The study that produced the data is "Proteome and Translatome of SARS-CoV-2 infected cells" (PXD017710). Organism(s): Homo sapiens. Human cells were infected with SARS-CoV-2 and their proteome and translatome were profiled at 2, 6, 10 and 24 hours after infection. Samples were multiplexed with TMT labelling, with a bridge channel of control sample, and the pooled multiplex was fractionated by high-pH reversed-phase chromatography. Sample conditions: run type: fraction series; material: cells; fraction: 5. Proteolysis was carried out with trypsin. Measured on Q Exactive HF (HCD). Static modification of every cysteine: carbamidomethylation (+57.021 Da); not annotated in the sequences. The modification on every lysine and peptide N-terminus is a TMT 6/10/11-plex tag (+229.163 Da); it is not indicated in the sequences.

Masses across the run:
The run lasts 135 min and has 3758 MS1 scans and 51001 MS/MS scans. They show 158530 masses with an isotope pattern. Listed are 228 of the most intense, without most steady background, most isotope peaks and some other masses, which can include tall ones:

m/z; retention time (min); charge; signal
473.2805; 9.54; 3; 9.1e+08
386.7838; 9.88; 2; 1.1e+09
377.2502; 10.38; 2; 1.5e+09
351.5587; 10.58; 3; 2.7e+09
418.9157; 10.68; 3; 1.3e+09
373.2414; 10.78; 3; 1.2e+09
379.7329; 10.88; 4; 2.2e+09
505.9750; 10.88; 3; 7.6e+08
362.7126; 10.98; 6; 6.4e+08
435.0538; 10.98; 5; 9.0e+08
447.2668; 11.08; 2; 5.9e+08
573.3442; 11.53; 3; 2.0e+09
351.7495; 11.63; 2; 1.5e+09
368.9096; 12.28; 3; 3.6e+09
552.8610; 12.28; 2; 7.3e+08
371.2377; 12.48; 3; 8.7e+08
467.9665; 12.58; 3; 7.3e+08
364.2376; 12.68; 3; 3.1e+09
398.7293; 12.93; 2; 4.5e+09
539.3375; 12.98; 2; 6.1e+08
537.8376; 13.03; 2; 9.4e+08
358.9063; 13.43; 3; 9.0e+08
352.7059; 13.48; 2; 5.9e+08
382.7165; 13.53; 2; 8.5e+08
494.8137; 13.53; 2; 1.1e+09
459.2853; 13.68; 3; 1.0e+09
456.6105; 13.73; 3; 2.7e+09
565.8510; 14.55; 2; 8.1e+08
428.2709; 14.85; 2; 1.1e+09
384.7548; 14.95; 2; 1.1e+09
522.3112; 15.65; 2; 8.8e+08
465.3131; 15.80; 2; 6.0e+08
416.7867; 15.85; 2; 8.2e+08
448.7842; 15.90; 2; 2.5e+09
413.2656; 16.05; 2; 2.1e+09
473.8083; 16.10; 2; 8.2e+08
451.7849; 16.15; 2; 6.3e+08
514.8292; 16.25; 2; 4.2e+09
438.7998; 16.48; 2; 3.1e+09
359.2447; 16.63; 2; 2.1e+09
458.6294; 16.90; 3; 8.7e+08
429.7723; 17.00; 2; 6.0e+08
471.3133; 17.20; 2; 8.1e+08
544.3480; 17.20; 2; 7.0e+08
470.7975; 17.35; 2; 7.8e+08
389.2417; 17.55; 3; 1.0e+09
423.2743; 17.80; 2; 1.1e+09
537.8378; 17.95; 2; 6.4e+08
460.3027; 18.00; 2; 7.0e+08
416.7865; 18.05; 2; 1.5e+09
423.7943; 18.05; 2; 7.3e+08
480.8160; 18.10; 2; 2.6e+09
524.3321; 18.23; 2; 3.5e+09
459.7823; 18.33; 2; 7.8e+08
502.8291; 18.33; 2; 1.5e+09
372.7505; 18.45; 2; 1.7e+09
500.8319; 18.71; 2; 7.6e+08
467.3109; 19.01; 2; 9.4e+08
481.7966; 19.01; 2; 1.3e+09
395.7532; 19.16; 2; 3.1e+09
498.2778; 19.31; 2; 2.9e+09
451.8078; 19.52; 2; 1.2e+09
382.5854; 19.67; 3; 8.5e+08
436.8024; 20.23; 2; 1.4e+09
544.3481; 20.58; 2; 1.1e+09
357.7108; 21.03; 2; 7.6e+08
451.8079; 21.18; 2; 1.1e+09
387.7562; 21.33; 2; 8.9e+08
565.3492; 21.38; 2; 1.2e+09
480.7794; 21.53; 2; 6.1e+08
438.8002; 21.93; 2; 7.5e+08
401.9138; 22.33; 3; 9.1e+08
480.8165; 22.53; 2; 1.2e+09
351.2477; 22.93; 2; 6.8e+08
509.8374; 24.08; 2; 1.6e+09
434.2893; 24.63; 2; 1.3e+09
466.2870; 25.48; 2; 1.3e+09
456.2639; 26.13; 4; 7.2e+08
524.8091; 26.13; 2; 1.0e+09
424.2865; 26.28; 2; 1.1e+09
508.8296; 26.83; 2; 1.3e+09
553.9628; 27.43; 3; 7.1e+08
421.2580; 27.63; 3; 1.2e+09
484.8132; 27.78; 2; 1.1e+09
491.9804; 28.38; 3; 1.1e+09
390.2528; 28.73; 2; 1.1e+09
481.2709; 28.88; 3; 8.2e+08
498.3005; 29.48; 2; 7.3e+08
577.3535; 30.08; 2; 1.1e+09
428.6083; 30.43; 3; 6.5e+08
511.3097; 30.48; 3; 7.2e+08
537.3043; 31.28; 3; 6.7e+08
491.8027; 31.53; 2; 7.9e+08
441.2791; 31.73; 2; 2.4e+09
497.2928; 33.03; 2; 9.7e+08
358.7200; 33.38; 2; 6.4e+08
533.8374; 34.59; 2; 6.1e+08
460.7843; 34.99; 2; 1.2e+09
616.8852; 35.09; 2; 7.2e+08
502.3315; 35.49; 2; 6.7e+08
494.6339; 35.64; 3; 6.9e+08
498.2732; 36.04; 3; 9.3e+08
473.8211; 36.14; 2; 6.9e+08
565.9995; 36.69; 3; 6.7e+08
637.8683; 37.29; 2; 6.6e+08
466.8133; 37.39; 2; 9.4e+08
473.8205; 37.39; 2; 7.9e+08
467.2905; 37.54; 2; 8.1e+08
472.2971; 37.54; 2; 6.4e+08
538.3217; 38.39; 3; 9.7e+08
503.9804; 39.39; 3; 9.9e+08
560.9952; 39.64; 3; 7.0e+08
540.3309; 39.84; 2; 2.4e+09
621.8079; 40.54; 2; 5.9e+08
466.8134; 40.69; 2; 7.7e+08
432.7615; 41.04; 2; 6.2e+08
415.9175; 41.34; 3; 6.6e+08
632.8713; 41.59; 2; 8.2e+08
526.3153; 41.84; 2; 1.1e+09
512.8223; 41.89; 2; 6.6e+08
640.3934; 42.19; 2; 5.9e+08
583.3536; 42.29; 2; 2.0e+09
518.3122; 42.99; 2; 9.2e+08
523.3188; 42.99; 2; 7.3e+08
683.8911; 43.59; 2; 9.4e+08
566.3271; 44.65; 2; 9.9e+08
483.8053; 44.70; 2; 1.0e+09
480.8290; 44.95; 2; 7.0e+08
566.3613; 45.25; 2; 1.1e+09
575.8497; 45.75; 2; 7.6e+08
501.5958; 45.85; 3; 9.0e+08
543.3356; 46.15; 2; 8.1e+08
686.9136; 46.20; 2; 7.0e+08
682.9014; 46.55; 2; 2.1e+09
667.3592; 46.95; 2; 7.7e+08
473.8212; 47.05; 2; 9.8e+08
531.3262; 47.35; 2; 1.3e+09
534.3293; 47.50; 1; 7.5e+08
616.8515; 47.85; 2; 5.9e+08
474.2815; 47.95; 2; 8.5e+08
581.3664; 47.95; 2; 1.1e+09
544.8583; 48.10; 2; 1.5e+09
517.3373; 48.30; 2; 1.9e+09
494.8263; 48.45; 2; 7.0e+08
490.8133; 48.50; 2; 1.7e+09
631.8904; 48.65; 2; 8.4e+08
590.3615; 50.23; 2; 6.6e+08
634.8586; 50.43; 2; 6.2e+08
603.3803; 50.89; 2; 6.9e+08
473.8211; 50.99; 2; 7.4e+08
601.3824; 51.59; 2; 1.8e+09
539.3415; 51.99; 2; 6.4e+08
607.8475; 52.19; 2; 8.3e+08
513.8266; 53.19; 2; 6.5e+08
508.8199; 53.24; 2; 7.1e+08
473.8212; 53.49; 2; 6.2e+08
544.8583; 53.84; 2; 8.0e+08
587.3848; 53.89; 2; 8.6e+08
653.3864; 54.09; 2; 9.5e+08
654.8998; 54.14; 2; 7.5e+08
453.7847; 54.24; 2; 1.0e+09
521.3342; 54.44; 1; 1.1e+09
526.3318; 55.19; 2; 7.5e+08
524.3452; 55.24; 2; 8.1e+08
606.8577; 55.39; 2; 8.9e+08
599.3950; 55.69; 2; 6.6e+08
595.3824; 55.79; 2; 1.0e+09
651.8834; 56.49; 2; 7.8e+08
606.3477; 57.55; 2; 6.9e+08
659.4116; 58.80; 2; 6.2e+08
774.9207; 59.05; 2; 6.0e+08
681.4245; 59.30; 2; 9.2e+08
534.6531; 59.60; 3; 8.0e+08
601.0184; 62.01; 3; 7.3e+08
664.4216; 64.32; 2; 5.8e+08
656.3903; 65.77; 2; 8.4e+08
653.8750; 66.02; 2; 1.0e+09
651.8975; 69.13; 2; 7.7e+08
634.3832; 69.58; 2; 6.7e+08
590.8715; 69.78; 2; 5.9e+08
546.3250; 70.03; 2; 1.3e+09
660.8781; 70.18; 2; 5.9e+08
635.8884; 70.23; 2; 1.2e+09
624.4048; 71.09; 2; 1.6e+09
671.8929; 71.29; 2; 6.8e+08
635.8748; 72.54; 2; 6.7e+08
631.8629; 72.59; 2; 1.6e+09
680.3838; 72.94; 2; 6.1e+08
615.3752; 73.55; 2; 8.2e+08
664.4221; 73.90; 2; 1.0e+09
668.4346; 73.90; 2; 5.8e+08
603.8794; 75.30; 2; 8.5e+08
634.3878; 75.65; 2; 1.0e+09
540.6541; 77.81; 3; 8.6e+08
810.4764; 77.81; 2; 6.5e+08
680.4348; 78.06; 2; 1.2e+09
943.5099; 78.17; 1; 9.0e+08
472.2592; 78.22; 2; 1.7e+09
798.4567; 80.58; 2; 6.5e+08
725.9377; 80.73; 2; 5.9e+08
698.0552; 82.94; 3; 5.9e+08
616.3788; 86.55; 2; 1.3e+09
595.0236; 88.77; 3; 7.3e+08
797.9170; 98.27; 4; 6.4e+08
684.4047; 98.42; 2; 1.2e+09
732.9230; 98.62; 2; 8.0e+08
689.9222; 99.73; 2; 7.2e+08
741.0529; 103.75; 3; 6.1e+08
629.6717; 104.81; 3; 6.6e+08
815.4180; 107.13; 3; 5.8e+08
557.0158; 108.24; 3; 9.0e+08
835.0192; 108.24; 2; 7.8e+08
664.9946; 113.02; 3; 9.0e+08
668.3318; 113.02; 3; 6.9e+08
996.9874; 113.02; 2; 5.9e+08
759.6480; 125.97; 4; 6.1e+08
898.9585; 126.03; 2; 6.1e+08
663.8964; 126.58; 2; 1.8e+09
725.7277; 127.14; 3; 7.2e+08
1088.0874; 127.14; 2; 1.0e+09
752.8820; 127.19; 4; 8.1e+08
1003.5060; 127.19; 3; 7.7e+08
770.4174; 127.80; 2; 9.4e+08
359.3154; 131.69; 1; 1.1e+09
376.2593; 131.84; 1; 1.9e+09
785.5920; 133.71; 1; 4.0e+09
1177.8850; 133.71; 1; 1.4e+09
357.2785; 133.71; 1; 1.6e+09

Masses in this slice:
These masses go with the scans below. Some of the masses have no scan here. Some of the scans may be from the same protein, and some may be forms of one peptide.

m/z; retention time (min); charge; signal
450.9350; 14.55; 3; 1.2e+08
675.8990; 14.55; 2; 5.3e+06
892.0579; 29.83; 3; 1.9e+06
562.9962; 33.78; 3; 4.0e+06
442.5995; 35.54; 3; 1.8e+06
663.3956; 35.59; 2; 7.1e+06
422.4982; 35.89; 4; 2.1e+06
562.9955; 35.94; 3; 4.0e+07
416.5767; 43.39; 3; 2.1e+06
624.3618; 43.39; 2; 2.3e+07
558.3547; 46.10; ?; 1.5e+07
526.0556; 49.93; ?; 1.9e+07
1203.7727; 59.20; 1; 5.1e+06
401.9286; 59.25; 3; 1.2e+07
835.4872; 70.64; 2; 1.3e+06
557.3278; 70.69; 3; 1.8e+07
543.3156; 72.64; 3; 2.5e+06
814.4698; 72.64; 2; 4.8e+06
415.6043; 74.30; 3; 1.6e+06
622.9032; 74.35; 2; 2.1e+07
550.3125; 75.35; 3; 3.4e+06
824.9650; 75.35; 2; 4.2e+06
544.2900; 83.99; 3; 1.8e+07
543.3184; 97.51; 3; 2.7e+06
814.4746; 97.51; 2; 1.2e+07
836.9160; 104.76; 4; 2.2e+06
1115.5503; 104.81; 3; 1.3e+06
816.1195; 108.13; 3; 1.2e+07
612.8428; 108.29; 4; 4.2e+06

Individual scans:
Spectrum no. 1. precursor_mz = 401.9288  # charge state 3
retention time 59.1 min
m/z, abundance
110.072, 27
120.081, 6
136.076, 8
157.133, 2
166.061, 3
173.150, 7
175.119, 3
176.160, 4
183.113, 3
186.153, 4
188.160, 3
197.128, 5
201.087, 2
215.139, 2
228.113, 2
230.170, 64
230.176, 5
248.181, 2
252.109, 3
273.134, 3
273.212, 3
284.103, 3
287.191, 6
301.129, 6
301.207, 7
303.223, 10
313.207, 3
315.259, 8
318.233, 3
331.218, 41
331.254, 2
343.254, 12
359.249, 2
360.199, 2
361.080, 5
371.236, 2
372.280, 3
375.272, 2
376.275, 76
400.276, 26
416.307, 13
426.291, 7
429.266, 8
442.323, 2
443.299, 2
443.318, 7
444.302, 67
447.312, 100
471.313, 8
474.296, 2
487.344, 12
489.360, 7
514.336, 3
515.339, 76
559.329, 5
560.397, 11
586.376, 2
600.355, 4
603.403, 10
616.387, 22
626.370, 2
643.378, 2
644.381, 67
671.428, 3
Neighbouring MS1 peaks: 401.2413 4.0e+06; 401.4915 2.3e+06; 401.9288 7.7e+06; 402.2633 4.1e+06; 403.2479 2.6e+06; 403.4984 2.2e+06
Fragment ions: 376.275 [y1 +K]; 447.312 [y2 +A]; 560.397 [y3 +I]; 331.218 [b1 +T]; 444.302 [b2 +L]; 515.339 [b3 +A]; 644.381 [b4 +E]; 359.249 [y1-NH3]; 671.428 [y4-H2O]; 426.291 [b2-H2O]; 626.370 [b4-H2O]; 303.223 [a1]; 416.307 [a2]; 487.344 [a3]; 616.387 [a4]; 201.087 [internal AE]; 230.170 [whole tag]
Sequence: TLAEIAK
Probability: 99%
Could also be: none
Protein: Non-POU domain-containing octamer-binding protein (NONO, Q15233) (or a close relative)

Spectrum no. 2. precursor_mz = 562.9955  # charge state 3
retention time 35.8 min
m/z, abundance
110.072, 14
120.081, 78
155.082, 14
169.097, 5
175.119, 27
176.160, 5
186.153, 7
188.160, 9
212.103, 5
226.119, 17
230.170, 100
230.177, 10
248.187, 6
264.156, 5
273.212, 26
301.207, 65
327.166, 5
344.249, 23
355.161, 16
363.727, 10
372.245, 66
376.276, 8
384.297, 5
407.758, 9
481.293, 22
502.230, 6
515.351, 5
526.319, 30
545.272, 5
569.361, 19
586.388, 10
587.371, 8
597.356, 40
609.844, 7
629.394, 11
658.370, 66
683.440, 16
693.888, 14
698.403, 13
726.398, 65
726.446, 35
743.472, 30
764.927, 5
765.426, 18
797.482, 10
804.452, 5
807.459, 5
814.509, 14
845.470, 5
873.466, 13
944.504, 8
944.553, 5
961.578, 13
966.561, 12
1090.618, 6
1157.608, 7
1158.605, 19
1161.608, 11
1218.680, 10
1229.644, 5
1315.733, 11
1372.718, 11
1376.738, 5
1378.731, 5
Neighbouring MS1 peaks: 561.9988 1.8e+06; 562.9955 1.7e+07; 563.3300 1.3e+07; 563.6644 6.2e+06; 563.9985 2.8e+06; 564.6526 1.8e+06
Fragment ions: 175.119 [y1 +R]; 743.472 [y4 +PNK]; 814.509 [y5 +A]; 407.758 [y5++]; 961.578 [y6 +F]; 481.293 [y6++]; 1090.618 [y7 +E]; 1218.680 [y9 +GA]; 609.844 [y9++]; 1315.733 [y10 +P]; 658.370 [y10++]; 693.888 [y11++ +A]; 301.207 [b1 +A]; 372.245 [b2 +A]; 526.319 [b4 +PG]; 597.356 [b5 +A]; 726.398 [b6 +E]; 873.466 [b7 +F]; 944.504 [b8 +A]; 515.351 [y2-NH3]; 629.394 [y3-NH3]; 726.446 [y4-NH3]; 363.727 [y4-NH3++]; 797.482 [y5-NH3]; 944.553 [y6-NH3]; 273.212 [a1]; 344.249 [a2]; 569.361 [a5]; 698.403 [a6]; 845.470 [a7]; 155.082 [internal PG]; 169.097 [internal AP]; 212.103 [internal PN]; 226.119 [internal APG]; 355.161 [internal PGAE]; 502.230 [internal PGAEF]; 120.081 [imm(F)]; 230.170 [whole tag]
Sequence: AAPGAEFAPNKR
Probability: 99%
Could also be: none
Protein: Non-POU domain-containing octamer-binding protein (NONO, Q15233)

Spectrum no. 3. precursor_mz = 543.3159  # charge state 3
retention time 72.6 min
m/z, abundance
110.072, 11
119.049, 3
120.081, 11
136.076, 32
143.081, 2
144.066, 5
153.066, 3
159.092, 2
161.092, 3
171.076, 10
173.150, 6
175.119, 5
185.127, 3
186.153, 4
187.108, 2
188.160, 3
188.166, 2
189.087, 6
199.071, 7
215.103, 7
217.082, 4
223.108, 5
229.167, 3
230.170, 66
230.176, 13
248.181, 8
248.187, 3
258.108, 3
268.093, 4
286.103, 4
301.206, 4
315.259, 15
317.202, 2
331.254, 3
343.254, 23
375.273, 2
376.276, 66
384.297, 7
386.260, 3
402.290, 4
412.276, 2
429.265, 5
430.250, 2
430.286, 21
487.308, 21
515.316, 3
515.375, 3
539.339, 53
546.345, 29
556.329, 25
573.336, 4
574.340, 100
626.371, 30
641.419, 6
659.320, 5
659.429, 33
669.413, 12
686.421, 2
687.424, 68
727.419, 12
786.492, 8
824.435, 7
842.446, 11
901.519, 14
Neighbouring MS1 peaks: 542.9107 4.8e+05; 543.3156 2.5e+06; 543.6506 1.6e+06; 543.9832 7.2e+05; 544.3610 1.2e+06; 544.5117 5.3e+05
Fragment ions: 376.276 [y1 +K]; 539.339 [y2 +Y]; 626.371 [y3 +S]; 727.419 [y4 +T]; 842.446 [y5 +D]; 343.254 [b1 +I]; 430.286 [b2 +S]; 487.308 [b3 +G]; 574.340 [b4 +S]; 687.424 [b5 +L]; 786.492 [b6 +V]; 901.519 [b7 +D]; 824.435 [y5-H2O]; 412.276 [b2-H2O]; 556.329 [b4-H2O]; 669.413 [b5-H2O]; 315.259 [a1]; 402.290 [a2]; 546.345 [a4]; 659.429 [a5]; 161.092 [internal TS-CO]; 171.076 [internal TS-H2O]; 187.108 [internal VD-CO]; 189.087 [internal TS]; 199.071 [internal DT-H2O]; 215.103 [internal VD]; 217.082 [internal DT]; 136.076 [imm(Y)]; 230.170 [whole tag]
Sequence: ISGSLVDTSYK
Probability: 99%
Could also be: none
Protein: Nucleoporin NDC1 (NDC1, Q9BTX1)

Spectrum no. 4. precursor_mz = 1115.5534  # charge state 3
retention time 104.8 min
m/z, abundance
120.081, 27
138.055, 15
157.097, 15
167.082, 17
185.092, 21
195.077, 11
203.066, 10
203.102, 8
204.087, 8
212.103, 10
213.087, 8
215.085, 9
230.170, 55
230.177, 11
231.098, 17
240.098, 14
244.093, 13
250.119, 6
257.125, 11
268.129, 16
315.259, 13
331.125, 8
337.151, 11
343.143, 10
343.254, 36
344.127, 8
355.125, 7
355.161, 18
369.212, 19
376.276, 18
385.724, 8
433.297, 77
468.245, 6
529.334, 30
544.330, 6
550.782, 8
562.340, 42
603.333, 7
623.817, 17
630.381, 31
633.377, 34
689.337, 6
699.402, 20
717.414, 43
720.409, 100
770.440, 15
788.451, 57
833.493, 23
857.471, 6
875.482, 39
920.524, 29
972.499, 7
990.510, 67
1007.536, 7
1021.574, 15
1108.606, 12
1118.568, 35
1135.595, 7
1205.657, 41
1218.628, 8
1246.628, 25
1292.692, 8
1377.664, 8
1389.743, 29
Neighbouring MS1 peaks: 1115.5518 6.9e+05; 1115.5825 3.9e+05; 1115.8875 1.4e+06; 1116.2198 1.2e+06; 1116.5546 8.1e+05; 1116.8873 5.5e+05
Fragment ions: 376.276 [y1 +K]; 433.297 [y2 +G]; 562.340 [y3 +E]; 633.377 [y4 +A]; 720.409 [y5 +S]; 833.493 [y6 +I]; 920.524 [y7 +S]; 1021.574 [y8 +T]; 1108.606 [y9 +S]; 1205.657 [y10 +P]; 603.333 [y10++]; 1292.692 [y11 +S]; 1389.743 [y12 +P]; 343.254 [b1 +L]; 529.334 [b2 +W]; 630.381 [b3 +T]; 717.414 [b4 +S]; 788.451 [b5 +A]; 875.482 [b6 +S]; 990.510 [b7 +D]; 1118.568 [b8 +Q]; 1246.628 [b9 +Q]; 1377.664 [b10 +M]; 544.330 [y3-H2O]; 699.402 [b4-H2O]; 770.440 [b5-H2O]; 857.471 [b6-H2O]; 972.499 [b7-H2O]; 315.259 [a1]; 1218.628 [a9]; 157.097 [internal PS-CO]; 167.082 [internal PS-H2O]; 185.092 [internal PS]; 203.066 [internal SD]; 203.102 [internal TE-CO]; 212.103 [internal NP]; 213.087 [internal TE-H2O]; 231.098 [internal TE]; 244.093 [internal DQ]; 257.125 [internal QQ]; 331.125 [internal SDQ]; 120.081 [imm(F)]; 230.170 [whole tag]
Sequence: LWTSASDQQMTEFSNPSPSTSISAEGK
Probability: 99%
Could also be: none
Protein: Nucleoporin NDC1 (NDC1, Q9BTX1)

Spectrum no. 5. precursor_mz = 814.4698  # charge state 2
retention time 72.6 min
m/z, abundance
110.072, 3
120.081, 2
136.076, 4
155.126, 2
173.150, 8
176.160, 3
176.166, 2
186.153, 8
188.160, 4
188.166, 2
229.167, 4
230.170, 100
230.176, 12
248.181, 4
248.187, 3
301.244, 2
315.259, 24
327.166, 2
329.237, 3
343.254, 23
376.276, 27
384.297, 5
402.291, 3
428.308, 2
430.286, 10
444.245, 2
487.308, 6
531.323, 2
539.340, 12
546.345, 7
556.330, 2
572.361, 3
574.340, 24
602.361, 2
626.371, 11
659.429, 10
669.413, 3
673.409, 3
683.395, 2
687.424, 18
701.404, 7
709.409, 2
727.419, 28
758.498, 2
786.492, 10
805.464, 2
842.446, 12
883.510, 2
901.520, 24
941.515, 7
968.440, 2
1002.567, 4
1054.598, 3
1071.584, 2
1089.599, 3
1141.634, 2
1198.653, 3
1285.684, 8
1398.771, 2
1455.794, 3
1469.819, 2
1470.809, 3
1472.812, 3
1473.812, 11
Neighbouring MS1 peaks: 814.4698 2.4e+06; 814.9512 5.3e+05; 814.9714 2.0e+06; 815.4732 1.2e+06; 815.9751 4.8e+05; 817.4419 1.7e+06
Same neutral mass as scan 3, in a different charge state and at about the same time. Recurring here: scan 3's b5, b6, b7, y1, y2, y3, y4 and y5.
Fragment ions: 376.276 [y1 +K]; 539.340 [y2 +Y]; 626.371 [y3 +S]; 727.419 [y4 +T]; 842.446 [y5 +D]; 941.515 [y6 +V]; 1054.598 [y7 +L]; 1141.634 [y8 +S]; 1198.653 [y9 +G]; 1285.684 [y10 +S]; 343.254 [b1 +I]; 430.286 [b2 +S]; 487.308 [b3 +G]; 574.340 [b4 +S]; 687.424 [b5 +L]; 786.492 [b6 +V]; 901.520 [b7 +D]; 1002.567 [b8 +T]; 1089.599 [b9 +S]; 709.409 [y4-H2O]; 556.330 [b4-H2O]; 669.413 [b5-H2O]; 883.510 [b7-H2O]; 1071.584 [b9-H2O]; 315.259 [a1]; 402.291 [a2]; 546.345 [a4]; 659.429 [a5]; 758.498 [a6]; 805.464 [prec-H2O++]; 136.076 [imm(Y)]; 230.170 [whole tag]
Sequence: ISGSLVDTSYK
Probability: 99%
Could also be: none
Protein: Nucleoporin NDC1 (NDC1, Q9BTX1)

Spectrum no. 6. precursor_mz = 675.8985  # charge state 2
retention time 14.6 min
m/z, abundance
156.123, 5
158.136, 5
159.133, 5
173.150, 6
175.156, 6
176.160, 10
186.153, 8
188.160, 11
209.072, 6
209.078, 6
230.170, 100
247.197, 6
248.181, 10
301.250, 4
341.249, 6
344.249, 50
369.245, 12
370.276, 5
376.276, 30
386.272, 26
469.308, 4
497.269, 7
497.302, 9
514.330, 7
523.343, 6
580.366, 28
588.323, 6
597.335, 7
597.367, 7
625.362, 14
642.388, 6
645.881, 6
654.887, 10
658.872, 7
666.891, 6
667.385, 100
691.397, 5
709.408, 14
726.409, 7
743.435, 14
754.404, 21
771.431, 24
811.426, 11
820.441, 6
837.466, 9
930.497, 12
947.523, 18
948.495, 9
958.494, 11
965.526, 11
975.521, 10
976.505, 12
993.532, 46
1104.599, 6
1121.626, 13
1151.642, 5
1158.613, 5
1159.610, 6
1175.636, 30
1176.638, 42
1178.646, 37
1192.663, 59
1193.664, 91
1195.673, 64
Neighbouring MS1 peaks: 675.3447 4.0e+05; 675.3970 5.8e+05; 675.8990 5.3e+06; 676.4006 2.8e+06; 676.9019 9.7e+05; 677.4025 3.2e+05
Fragment ions: 376.276 [y1 +K]; 523.343 [y2 +F]; 580.366 [y3 +G]; 709.408 [y4 +E]; 837.466 [y5 +Q]; 965.526 [y6 +Q]; 386.272 [b1 +R]; 514.330 [b2 +Q]; 642.388 [b3 +Q]; 771.431 [b4 +E]; 975.521 [b6 +GF]; 691.397 [y4-H2O]; 820.441 [y5-NH3]; 947.523 [y6-H2O]; 948.495 [y6-NH3]; 497.302 [b2-NH3]; 625.362 [b3-NH3]; 754.404 [b4-NH3]; 811.426 [b5-NH3]; 958.494 [b6-NH3]; 743.435 [a4]; 666.891 [prec-H2O++]; 667.385 [prec-NH3++]; 230.170 [whole tag]
Sequence: RQQEGFK
Probability: 99%
Could also be: none
Protein: Non-POU domain-containing octamer-binding protein (NONO, Q15233) (or a close relative)

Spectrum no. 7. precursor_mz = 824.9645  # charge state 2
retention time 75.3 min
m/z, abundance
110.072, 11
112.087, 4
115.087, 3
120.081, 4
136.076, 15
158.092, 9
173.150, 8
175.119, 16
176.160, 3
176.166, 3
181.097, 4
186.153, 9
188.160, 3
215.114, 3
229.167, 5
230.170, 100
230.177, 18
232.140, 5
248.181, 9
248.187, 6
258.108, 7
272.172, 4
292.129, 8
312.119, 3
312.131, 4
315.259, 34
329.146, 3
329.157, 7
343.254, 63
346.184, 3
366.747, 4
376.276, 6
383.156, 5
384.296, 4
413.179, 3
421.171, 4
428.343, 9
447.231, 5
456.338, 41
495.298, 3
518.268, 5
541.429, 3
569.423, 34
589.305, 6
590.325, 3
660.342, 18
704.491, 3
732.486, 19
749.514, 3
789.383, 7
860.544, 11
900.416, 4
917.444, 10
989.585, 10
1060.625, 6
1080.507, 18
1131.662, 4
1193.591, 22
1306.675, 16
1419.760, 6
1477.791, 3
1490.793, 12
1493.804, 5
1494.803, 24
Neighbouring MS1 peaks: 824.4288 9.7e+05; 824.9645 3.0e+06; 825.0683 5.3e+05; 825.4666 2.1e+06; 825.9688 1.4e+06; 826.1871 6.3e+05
Fragment ions: 175.119 [y1 +R]; 232.140 [y2 +G]; 346.184 [y3 +N]; 447.231 [y4 +T]; 518.268 [y5 +A]; 589.305 [y6 +A]; 660.342 [y7 +A]; 789.383 [y8 +E]; 917.444 [y9 +Q]; 1080.507 [y10 +Y]; 1193.591 [y11 +L]; 1306.675 [y12 +I]; 343.254 [b1 +L]; 456.338 [b2 +I]; 569.423 [b3 +L]; 732.486 [b4 +Y]; 860.544 [b5 +Q]; 989.585 [b6 +E]; 1060.625 [b7 +A]; 1131.662 [b8 +A]; 158.092 [y1-NH3]; 215.114 [y2-NH3]; 329.157 [y3-NH3]; 900.416 [y9-NH3]; 315.259 [a1]; 428.343 [a2]; 541.429 [a3]; 704.491 [a4]; 258.108 [internal QE]; 292.129 [internal YQ]; 329.146 [internal QEA]; 421.171 [internal YQE]; 112.087 [imm(R-NH3)]; 136.076 [imm(Y)]; 230.170 [whole tag]
Sequence: LILYQEAAATNGR
Probability: 99%
Could also be: none
Protein: Nucleoporin NDC1 (NDC1, Q9BTX1)

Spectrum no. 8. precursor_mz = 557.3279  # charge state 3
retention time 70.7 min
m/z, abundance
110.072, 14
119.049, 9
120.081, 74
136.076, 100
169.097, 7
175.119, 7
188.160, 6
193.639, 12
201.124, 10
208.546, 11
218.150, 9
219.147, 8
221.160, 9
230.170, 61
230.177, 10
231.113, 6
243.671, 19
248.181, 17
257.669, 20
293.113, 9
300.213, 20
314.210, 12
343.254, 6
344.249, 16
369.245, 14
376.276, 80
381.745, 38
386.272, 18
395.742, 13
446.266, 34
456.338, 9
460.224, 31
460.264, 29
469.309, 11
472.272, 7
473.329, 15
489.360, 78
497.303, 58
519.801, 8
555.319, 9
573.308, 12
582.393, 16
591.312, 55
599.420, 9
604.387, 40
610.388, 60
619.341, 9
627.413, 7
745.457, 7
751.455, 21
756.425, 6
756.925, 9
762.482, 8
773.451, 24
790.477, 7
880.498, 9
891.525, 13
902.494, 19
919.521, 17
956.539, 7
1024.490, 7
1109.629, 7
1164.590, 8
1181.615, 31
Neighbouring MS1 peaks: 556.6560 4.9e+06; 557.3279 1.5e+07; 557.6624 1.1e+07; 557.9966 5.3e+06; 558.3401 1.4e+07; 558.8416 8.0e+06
Fragment ions: 376.276 [y1 +K]; 489.360 [y2 +I]; 604.387 [y3 +D]; 751.455 [y4 +F]; 880.498 [y5 +E]; 386.272 [b1 +R]; 193.639 [b1++]; 257.669 [b2++ +Q]; 627.413 [b3 +L]; 314.210 [b3++]; 790.477 [b4 +Y]; 395.742 [b4++]; 919.521 [b5 +E]; 460.264 [b5++]; 1181.615 [b7 +FD]; 591.312 [b7++]; 497.303 [b2-NH3]; 610.388 [b3-NH3]; 773.451 [b4-NH3]; 902.494 [b5-NH3]; 1164.590 [b7-NH3]; 599.420 [a3]; 762.482 [a4]; 891.525 [a5]; 293.113 [internal YE]; 120.081 [imm(F)]; 136.076 [imm(Y)]; 230.170 [whole tag]
Sequence: RQLYEFDIK
Probability: 99%
Could also be: none
Protein: N-acetylglucosamine-6-sulfatase (GNS, P15586)

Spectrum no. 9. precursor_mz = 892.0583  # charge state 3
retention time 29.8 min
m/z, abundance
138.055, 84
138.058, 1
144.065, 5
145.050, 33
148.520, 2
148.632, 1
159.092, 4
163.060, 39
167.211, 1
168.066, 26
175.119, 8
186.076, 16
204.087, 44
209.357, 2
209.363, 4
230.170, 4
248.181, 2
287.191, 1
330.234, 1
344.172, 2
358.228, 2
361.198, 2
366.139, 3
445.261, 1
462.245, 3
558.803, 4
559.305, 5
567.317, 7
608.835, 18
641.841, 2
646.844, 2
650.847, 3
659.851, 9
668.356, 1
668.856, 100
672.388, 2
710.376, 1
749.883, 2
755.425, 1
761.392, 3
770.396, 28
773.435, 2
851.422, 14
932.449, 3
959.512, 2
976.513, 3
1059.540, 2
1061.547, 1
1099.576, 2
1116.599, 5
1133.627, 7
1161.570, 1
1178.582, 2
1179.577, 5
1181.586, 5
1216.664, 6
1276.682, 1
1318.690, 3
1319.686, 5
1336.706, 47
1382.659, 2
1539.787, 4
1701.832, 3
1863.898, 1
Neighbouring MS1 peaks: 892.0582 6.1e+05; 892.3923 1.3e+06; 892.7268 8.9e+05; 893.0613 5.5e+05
Fragment ions: 175.119 [y1 +R]; 361.198 [y2 +W]; 462.245 [y3 +T]; 287.191 [b1 +G]; 358.228 [b2 +A]; 445.261 [b3 +S]; 559.305 [b4 +N]; 672.388 [b5 +L]; 773.435 [b6 +T]; 959.512 [b7 +W]; 344.172 [y2-NH3]; 755.425 [b6-H2O]; 330.234 [a2]; 138.055 [HexNAc fragment oxonium]; 144.065 [HexNAc fragment oxonium]; 168.066 [HexNAc-2H2O oxonium]; 186.076 [HexNAc-H2O oxonium]; 204.087 [HexNAc oxonium]; 366.139 [HexHexNAc oxonium]; 567.317 [Y0++]; 668.856 [Y1++]; 770.396 [Y2++]; 851.422 [Y3++]; 932.449 [Y4++]; 1133.627 [Y0]; 1336.706 [Y1]; 1539.787 [Y2]; 1701.832 [Y3]; 1863.898 [Y4]; 159.092 [imm(W)]; 230.170 [whole tag]
Sequence: GASN(HexNAc2Hex7)LTWR
Probability: 90%
Could also be: none
Protein: N-acetylglucosamine-6-sulfatase (GNS, P15586)

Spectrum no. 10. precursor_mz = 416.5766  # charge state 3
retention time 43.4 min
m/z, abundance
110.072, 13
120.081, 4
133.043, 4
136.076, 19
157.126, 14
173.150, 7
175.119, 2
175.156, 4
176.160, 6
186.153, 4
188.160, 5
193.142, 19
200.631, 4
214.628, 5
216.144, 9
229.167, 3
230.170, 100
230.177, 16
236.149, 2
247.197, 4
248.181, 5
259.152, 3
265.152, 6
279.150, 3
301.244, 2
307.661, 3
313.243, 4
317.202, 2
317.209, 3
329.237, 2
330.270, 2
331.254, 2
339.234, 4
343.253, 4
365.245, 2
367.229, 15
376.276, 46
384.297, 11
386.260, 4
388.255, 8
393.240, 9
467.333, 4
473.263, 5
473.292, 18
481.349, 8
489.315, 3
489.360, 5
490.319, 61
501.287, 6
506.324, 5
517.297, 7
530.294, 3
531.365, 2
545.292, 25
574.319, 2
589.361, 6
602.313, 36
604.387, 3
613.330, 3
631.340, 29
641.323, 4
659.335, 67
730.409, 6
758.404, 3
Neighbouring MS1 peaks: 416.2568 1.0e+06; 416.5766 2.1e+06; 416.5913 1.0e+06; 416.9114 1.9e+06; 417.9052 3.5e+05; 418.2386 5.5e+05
Fragment ions: 376.276 [y1 +K]; 490.319 [y2 +N]; 545.292 [b2 +WE]; 602.313 [b3 +G]; 659.335 [b4 +G]; 758.404 [b5 +V]; 473.292 [y2-NH3]; 641.323 [b4-H2O]; 388.255 [a1]; 517.297 [a2]; 574.319 [a3]; 631.340 [a4]; 730.409 [a5]; 230.170 [whole tag]
Sequence: WEGGVNK
Probability: 95%
Could also be: none
Protein: Phytanoyl-CoA dioxygenase, peroxisomal (PHYH, O14832)

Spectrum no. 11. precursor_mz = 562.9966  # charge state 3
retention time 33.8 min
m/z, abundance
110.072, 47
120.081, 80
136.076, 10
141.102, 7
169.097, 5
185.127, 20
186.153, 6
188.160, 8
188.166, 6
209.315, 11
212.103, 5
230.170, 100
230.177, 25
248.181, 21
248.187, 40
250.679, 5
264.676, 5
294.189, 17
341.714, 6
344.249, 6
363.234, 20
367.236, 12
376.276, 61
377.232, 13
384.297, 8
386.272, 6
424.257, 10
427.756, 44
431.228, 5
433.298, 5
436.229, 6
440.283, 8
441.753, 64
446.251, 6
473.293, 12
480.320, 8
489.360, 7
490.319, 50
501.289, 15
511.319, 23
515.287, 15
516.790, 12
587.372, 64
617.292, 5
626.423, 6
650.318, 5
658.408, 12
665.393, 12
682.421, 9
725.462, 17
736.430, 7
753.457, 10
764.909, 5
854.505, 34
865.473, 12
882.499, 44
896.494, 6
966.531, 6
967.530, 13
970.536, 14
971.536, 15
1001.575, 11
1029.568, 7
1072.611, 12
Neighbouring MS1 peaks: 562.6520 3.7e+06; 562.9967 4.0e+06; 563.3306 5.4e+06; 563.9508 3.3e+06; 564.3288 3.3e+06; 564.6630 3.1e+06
Fragment ions: 376.276 [y1 +K]; 490.319 [y2 +N]; 587.372 [y3 +P]; 294.189 [y3++]; 658.408 [y4 +A]; 386.272 [b1 +R]; 264.676 [b3++ +AA]; 682.421 [b5 +PG]; 341.714 [b5++]; 753.457 [b6 +A]; 377.232 [b6++]; 882.499 [b7 +E]; 441.753 [b7++]; 1029.568 [b8 +F]; 515.287 [b8++]; 473.293 [y2-NH3]; 440.283 [b2-NH3]; 511.319 [b3-NH3]; 665.393 [b5-NH3]; 736.430 [b6-NH3]; 865.473 [b7-NH3]; 725.462 [a6]; 854.505 [a7]; 1001.575 [a8]; 141.102 [internal AP-CO]; 169.097 [internal AP]; 212.103 [internal PN]; 120.081 [imm(F)]; 230.170 [whole tag]
Sequence: RAAPGAEFAPNK
Probability: 99%
Could also be: none
Protein: Non-POU domain-containing octamer-binding protein (NONO, Q15233)

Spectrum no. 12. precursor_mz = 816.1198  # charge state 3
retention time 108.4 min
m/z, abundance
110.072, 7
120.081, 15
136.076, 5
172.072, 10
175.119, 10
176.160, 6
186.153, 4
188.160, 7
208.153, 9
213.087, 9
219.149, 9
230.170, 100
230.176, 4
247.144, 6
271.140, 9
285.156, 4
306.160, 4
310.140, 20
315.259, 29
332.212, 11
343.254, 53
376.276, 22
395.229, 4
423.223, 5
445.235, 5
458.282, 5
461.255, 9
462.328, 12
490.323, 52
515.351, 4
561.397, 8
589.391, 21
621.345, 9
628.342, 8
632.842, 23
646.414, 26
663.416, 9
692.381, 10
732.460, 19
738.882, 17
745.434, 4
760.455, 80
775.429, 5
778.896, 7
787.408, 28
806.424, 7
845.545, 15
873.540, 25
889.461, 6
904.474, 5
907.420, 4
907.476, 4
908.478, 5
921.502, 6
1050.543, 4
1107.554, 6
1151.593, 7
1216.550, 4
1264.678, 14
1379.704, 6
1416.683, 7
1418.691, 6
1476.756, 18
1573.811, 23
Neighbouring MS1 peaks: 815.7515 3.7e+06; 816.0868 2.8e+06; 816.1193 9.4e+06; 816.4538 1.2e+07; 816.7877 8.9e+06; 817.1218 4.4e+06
Fragment ions: 376.276 [y1 +K]; 663.416 [y3 +MR]; 332.212 [y3++]; 921.502 [y5 +EE]; 461.255 [y5++]; 1050.543 [y6 +E]; 1151.593 [y7 +T]; 1264.678 [y8 +I]; 632.842 [y8++]; 1379.704 [y9 +D]; 1476.756 [y10 +P]; 738.882 [y10++]; 1573.811 [y11 +P]; 787.408 [y11++]; 343.254 [b1 +L]; 490.323 [b2 +F]; 589.391 [b3 +V]; 646.414 [b4 +G]; 760.455 [b5 +N]; 873.540 [b6 +L]; 515.351 [y2-NH3]; 775.429 [y4-NH3]; 904.474 [y5-NH3]; 778.896 [y11-NH3++]; 315.259 [a1]; 462.328 [a2]; 561.397 [a3]; 732.460 [a5]; 845.545 [a6]; 172.072 [internal GN]; 213.087 [internal PD]; 219.149 [internal FV-CO]; 247.144 [internal FV]; 271.140 [internal VGN]; 285.156 [internal GNL]; 310.140 [internal PPD]; 423.223 [internal LPPD]; 120.081 [imm(F)]; 230.170 [whole tag]
Sequence: LFVGNLPPDITEEEMRK
Probability: 99%
Could also be: none
Protein: Non-POU domain-containing octamer-binding protein (NONO, Q15233)
Likely also present: DLYANTVLSGGTTMYPGIADR (3+), giving 175.119 [y1]; 458.282 [b2]; 621.345 [b3]; 628.342 [y6]; 692.381 [b4]; 806.424 [b5]; 907.476 [b6]

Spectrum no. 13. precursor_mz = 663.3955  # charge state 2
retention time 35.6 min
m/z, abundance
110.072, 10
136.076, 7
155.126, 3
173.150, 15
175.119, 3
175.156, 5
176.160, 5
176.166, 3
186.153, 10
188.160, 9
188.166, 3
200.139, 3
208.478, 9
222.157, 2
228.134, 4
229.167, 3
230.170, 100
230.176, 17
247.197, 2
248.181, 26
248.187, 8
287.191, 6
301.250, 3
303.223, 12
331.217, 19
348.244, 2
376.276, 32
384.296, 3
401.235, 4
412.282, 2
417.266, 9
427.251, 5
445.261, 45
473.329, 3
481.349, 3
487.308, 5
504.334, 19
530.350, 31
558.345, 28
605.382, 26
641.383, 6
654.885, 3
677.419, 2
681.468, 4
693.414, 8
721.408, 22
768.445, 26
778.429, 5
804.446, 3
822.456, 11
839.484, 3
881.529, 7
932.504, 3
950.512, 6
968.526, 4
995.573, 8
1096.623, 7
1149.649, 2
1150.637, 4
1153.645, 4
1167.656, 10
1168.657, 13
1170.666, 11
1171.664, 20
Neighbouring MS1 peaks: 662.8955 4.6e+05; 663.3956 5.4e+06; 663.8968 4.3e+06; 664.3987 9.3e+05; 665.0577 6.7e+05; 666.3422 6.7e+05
Fragment ions: 376.276 [y1 +K]; 504.334 [y2 +Q]; 605.382 [y3 +T]; 768.445 [y4 +Y]; 881.529 [y5 +I]; 995.573 [y6 +N]; 331.217 [b1 +T]; 445.261 [b2 +N]; 558.345 [b3 +I]; 721.408 [b4 +Y]; 822.456 [b5 +T]; 950.512 [b6 +Q]; 487.308 [y2-NH3]; 427.251 [b2-H2O]; 804.446 [b5-H2O]; 932.504 [b6-H2O]; 303.223 [a1]; 417.266 [a2]; 530.350 [a3]; 693.414 [a4]; 654.885 [prec-NH3++]; 200.139 [internal NI-CO]; 228.134 [internal NI]; 136.076 [imm(Y)]; 230.170 [whole tag]
Sequence: TNIYTQK
Probability: 99%
Could also be: none
Protein: STING ER exit protein (STEEP1, Q9H5V9)

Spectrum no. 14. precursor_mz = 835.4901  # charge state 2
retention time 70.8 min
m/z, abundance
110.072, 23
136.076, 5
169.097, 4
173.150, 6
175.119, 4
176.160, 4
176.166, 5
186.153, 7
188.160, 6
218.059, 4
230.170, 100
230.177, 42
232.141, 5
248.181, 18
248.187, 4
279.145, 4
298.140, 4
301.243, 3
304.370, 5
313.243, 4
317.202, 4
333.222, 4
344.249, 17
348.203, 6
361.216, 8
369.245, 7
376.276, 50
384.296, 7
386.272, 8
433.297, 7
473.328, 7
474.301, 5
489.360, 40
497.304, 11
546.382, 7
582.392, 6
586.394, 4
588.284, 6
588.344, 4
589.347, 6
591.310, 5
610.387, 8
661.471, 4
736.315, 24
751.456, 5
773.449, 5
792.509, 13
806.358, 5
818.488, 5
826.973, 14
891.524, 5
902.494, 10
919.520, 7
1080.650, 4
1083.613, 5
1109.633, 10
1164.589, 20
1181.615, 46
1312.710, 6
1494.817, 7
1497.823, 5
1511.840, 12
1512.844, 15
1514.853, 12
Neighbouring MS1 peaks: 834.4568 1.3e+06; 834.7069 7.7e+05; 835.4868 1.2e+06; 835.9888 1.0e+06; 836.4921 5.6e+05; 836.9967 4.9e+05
Same neutral mass as scan 8, at another charge and at about the same time. Recurring here: that scan's b1, b5, b7, b7++, y1, y2 and y4.
Fragment ions: 376.276 [y1 +K]; 489.360 [y2 +I]; 751.456 [y4 +FD]; 386.272 [b1 +R]; 919.520 [b5]; 1181.615 [b7 +FD]; 591.310 [b7++]; 497.304 [b2-NH3]; 610.387 [b3-NH3]; 773.449 [b4-NH3]; 902.494 [b5-NH3]; 1164.589 [b7-NH3]; 891.524 [a5]; 826.973 [prec-NH3++]; 136.076 [imm(Y)]; 230.170 [whole tag]
Sequence: RQLYEFDIK
Probability: 99%
Could also be: none
Protein: N-acetylglucosamine-6-sulfatase (GNS, P15586)

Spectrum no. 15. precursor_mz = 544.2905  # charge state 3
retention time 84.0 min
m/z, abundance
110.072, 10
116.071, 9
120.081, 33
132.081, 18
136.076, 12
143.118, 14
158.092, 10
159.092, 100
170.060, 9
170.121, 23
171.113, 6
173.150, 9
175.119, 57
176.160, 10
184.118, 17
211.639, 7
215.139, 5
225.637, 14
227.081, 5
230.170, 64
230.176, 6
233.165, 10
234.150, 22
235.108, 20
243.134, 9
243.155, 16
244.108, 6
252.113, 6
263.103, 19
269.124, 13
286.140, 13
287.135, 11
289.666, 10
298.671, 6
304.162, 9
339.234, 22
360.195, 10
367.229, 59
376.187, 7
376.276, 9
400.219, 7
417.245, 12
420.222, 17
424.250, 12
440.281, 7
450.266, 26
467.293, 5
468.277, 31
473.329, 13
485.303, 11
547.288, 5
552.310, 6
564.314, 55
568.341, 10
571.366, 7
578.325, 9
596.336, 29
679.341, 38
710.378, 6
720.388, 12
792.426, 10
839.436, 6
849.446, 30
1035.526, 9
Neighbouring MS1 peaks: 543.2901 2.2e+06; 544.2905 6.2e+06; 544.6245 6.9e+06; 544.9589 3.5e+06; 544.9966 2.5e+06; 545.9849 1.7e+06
Fragment ions: 175.119 [y1 +R]; 304.162 [y2 +E]; 417.245 [y3 +L]; 564.314 [y4 +F]; 679.341 [y5 +D]; 792.426 [y6 +I]; 849.446 [y7 +G]; 1035.526 [y8 +W]; 367.229 [b1 +H]; 184.118 [b1++]; 468.277 [b2 +T]; 596.336 [b3 +Q]; 298.671 [b3++]; 839.436 [b5 +WG]; 420.222 [b5++]; 158.092 [y1-NH3]; 287.135 [y2-NH3]; 400.219 [y3-NH3]; 547.288 [y4-NH3]; 450.266 [b2-H2O]; 225.637 [b2-H2O++]; 578.325 [b3-H2O]; 289.666 [b3-H2O++]; 339.234 [a1]; 440.281 [a2]; 568.341 [a3]; 143.118 [internal GI-CO]; 171.113 [internal GI]; 215.139 [internal LE-CO]; 235.108 [internal DF-CO]; 243.134 [internal LE]; 244.108 [internal WG]; 263.103 [internal DF]; 286.140 [internal GID]; 376.187 [internal IDF]; 110.072 [imm(H)]; 120.081 [imm(F)]; 159.092 [imm(W)]; 230.170 [whole tag]
Sequence: HTQWGIDFLER
Probability: 99%
Could also be: none
Protein: Formin-binding protein 1-like (FNBP1L, Q5T0N5)

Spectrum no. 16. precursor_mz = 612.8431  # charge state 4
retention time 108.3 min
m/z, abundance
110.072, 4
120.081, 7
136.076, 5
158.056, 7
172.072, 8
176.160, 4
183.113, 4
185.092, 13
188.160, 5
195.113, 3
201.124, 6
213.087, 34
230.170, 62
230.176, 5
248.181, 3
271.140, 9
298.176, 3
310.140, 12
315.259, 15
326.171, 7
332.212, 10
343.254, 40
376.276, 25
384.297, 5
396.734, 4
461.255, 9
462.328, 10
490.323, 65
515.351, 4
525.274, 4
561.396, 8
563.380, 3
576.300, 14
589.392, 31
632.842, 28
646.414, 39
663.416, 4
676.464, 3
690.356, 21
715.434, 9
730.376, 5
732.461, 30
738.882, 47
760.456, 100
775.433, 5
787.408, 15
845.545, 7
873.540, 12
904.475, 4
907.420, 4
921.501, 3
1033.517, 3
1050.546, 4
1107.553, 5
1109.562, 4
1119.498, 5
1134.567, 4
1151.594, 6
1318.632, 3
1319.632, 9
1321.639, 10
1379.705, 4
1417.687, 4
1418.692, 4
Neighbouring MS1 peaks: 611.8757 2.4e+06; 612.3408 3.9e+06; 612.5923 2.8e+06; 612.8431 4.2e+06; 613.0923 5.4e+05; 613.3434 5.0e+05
Fragment ions: 376.276 [y1 +K]; 663.416 [y3 +MR]; 332.212 [y3++]; 396.734 [y4++ +E]; 921.501 [y5 +E]; 461.255 [y5++]; 1050.546 [y6 +E]; 1151.594 [y7 +T]; 576.300 [y7++]; 632.842 [y8++ +I]; 1379.705 [y9 +D]; 690.356 [y9++]; 738.882 [y10++ +P]; 787.408 [y11++ +P]; 525.274 [y11+++]; 343.254 [b1 +L]; 490.323 [b2 +F]; 589.392 [b3 +V]; 646.414 [b4 +G]; 760.456 [b5 +N]; 873.540 [b6 +L]; 515.351 [y2-NH3]; 775.433 [y4-NH3]; 904.475 [y5-NH3]; 1033.517 [y6-NH3]; 1134.567 [y7-NH3]; 315.259 [a1]; 462.328 [a2]; 561.396 [a3]; 732.461 [a5]; 845.545 [a6]; 172.072 [internal GN]; 185.092 [internal PD-CO]; 195.113 [internal PP]; 213.087 [internal PD]; 271.140 [internal VGN]; 310.140 [internal PPD]; 326.171 [internal PDI]; 120.081 [imm(F)]; 230.170 [whole tag]
Sequence: LFVGNLPPDITEEEMRK with an M+2 precursor
Probability: 99%
Could also be: none
Protein: Non-POU domain-containing octamer-binding protein (NONO, Q15233)

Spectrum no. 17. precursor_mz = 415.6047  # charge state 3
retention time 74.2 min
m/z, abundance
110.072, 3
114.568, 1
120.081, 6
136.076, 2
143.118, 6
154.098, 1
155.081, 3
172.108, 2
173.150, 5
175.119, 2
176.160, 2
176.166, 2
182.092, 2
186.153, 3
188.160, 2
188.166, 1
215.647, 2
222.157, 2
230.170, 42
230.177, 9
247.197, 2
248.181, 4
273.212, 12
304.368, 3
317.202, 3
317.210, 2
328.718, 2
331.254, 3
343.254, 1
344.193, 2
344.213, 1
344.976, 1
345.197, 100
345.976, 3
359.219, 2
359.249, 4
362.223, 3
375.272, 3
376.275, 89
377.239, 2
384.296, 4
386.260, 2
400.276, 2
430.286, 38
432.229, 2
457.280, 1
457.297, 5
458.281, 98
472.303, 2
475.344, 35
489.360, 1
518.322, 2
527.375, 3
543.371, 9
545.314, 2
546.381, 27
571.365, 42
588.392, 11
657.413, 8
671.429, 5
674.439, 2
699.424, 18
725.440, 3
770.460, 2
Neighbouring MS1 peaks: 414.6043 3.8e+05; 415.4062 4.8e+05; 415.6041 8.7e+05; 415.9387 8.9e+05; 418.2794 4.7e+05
Fragment ions: 376.275 [y1 +K]; 475.344 [y2 +V]; 546.381 [y3 +A]; 674.439 [y4 +Q]; 345.197 [b1 +D]; 458.281 [b2 +I]; 571.365 [b3 +L]; 699.424 [b4 +Q]; 770.460 [b5 +A]; 359.249 [y1-NH3]; 657.413 [y4-NH3]; 317.202 [a1]; 430.286 [a2]; 543.371 [a3]; 671.429 [a4]; 230.170 [whole tag]
Sequence: DILQAVK
Probability: 99%
Could also be: none
Protein: Protein Niban 2 (NIBAN2, Q96TA1)

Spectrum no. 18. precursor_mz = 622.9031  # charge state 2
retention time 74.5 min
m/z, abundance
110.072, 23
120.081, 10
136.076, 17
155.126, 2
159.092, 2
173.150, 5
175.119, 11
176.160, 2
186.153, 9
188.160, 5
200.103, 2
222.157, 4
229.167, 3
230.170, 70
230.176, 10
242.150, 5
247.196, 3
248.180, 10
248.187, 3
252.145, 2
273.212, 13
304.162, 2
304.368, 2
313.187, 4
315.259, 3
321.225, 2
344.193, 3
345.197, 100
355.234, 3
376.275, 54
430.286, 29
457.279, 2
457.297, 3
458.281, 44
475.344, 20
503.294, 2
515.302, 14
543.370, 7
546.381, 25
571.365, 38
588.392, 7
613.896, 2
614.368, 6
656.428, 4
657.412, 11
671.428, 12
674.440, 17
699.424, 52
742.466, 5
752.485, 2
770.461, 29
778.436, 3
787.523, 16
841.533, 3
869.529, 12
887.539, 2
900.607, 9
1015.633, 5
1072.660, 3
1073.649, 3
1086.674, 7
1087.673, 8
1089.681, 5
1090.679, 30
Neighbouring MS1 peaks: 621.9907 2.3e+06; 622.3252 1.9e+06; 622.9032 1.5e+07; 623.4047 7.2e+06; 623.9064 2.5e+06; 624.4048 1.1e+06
Same neutral mass as scan 17, in a different charge state and at about the same time. Shared peaks include that scan's b2, b3, b4, b5, y1, y2, y3 and y4.
Fragment ions: 376.275 [y1 +K]; 475.344 [y2 +V]; 546.381 [y3 +A]; 674.440 [y4 +Q]; 787.523 [y5 +L]; 900.607 [y6 +I]; 345.197 [b1 +D]; 458.281 [b2 +I]; 571.365 [b3 +L]; 699.424 [b4 +Q]; 770.461 [b5 +A]; 869.529 [b6 +V]; 656.428 [y4-H2O]; 657.412 [y4-NH3]; 430.286 [a2]; 543.370 [a3]; 671.428 [a4]; 742.466 [a5]; 841.533 [a6]; 613.896 [prec-H2O++]; 200.103 [internal QA]; 242.150 [internal LQ]; 313.187 [internal LQA]; 355.234 [internal ILQ]; 230.170 [whole tag]
Sequence: DILQAVK
Probability: 99%
Could also be: none
Protein: Protein Niban 2 (NIBAN2, Q96TA1)

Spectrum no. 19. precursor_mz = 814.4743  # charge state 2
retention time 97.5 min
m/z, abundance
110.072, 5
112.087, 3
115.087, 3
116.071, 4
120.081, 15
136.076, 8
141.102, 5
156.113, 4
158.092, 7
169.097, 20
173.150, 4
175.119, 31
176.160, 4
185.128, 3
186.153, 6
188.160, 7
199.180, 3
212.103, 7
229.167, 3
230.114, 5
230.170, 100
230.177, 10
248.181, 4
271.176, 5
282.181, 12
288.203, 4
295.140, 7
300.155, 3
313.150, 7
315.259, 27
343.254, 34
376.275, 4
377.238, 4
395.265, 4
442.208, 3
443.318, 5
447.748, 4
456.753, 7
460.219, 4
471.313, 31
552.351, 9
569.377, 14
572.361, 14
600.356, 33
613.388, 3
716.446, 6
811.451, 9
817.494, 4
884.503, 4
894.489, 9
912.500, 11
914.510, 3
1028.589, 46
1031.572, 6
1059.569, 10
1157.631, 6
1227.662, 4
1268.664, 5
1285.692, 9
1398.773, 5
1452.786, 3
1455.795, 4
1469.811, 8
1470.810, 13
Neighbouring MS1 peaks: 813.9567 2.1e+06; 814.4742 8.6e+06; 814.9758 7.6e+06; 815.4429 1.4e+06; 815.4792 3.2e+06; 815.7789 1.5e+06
Fragment ions: 175.119 [y1 +R]; 288.203 [y2 +L]; 569.377 [y5 +PAI]; 716.446 [y6 +F]; 817.494 [y7 +T]; 1028.589 [y9 +PN]; 1157.631 [y10 +E]; 1285.692 [y11 +Q]; 343.254 [b1 +I]; 471.313 [b2 +Q]; 600.356 [b3 +E]; 811.451 [b5 +PN]; 912.500 [b6 +T]; 1059.569 [b7 +F]; 1227.662 [b9 +PA]; 158.092 [y1-NH3]; 271.176 [y2-NH3]; 552.351 [y5-NH3]; 914.510 [y8-NH3]; 1268.664 [y11-NH3]; 894.489 [b6-H2O]; 315.259 [a1]; 443.318 [a2]; 572.361 [a3]; 884.503 [a6]; 1031.572 [a7]; 141.102 [internal PA-CO]; 169.097 [internal PA]; 185.128 [internal AI]; 212.103 [internal PN]; 282.181 [internal PAI]; 295.140 [internal PNT-H2O]; 313.150 [internal PNT]; 395.265 [internal PAIL]; 460.219 [internal PNTF]; 112.087 [imm(R-NH3)]; 120.081 [imm(F)]; 230.170 [whole tag]
Sequence: IQEPNTFPAILR
Probability: 99%
Could also be: none
Protein: N-acetylglucosamine-6-sulfatase (GNS, P15586)

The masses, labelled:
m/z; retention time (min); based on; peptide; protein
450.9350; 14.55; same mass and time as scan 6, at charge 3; RQQEGFK; NONO (or a close relative)
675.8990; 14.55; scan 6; RQQEGFK; NONO (or a close relative)
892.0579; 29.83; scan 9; GASN(HexNAc2Hex7)LTWR; GNS
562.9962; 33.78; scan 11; RAAPGAEFAPNK; NONO
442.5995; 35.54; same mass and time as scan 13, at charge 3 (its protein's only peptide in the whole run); TNIYTQK; STEEP1 (rests on one peptide)
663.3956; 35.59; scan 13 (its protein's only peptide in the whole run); TNIYTQK; STEEP1 (rests on one peptide)
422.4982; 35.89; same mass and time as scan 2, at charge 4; AAPGAEFAPNKR; NONO
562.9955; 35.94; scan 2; AAPGAEFAPNKR; NONO
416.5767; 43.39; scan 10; WEGGVNK; PHYH
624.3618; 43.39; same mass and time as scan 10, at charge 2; WEGGVNK; PHYH
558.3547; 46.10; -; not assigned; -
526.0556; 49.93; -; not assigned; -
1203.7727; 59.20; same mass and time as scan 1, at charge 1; TLAEIAK; NONO (or a close relative)
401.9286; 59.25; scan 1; TLAEIAK; NONO (or a close relative)
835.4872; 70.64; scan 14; RQLYEFDIK; GNS
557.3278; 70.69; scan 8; RQLYEFDIK; GNS
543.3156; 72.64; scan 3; ISGSLVDTSYK; NDC1
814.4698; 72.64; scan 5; ISGSLVDTSYK; NDC1
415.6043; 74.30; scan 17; DILQAVK; NIBAN2
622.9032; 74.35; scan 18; DILQAVK; NIBAN2
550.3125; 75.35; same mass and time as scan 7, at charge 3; LILYQEAAATNGR; NDC1
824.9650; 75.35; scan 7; LILYQEAAATNGR; NDC1
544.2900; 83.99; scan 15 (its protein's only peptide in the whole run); HTQWGIDFLER; FNBP1L (rests on one peptide)
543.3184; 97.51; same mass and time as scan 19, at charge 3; IQEPNTFPAILR; GNS
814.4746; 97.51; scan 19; IQEPNTFPAILR; GNS
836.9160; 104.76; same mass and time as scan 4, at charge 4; LWTSASDQQMTEFSNPSPSTSISAEGK; NDC1
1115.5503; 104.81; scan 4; LWTSASDQQMTEFSNPSPSTSISAEGK; NDC1
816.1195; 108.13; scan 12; LFVGNLPPDITEEEMRK; NONO
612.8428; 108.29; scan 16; LFVGNLPPDITEEEMRK with an M+2 precursor; NONO

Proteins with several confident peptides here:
- Scans 1, 2, 6, 11, 12 and 16: 5 peptides of Non-POU domain-containing octamer-binding protein (NONO, Q15233). These scans cover residues 76-92, 120-126, 365-371 and 456-468 of its 471 residues. 2 of the peptides could also come from a close relative.
- Scans 3, 4, 5 and 7: 3 peptides of Nucleoporin NDC1 (NDC1, Q9BTX1). These scans cover residues 380-392, 484-510 and 618-628 of its 674 residues.
- Scans 8, 9, 14 and 19: 3 peptides of N-acetylglucosamine-6-sulfatase (GNS, P15586). These scans cover residues 126-137, 341-349 and 402-409 of its 552 residues.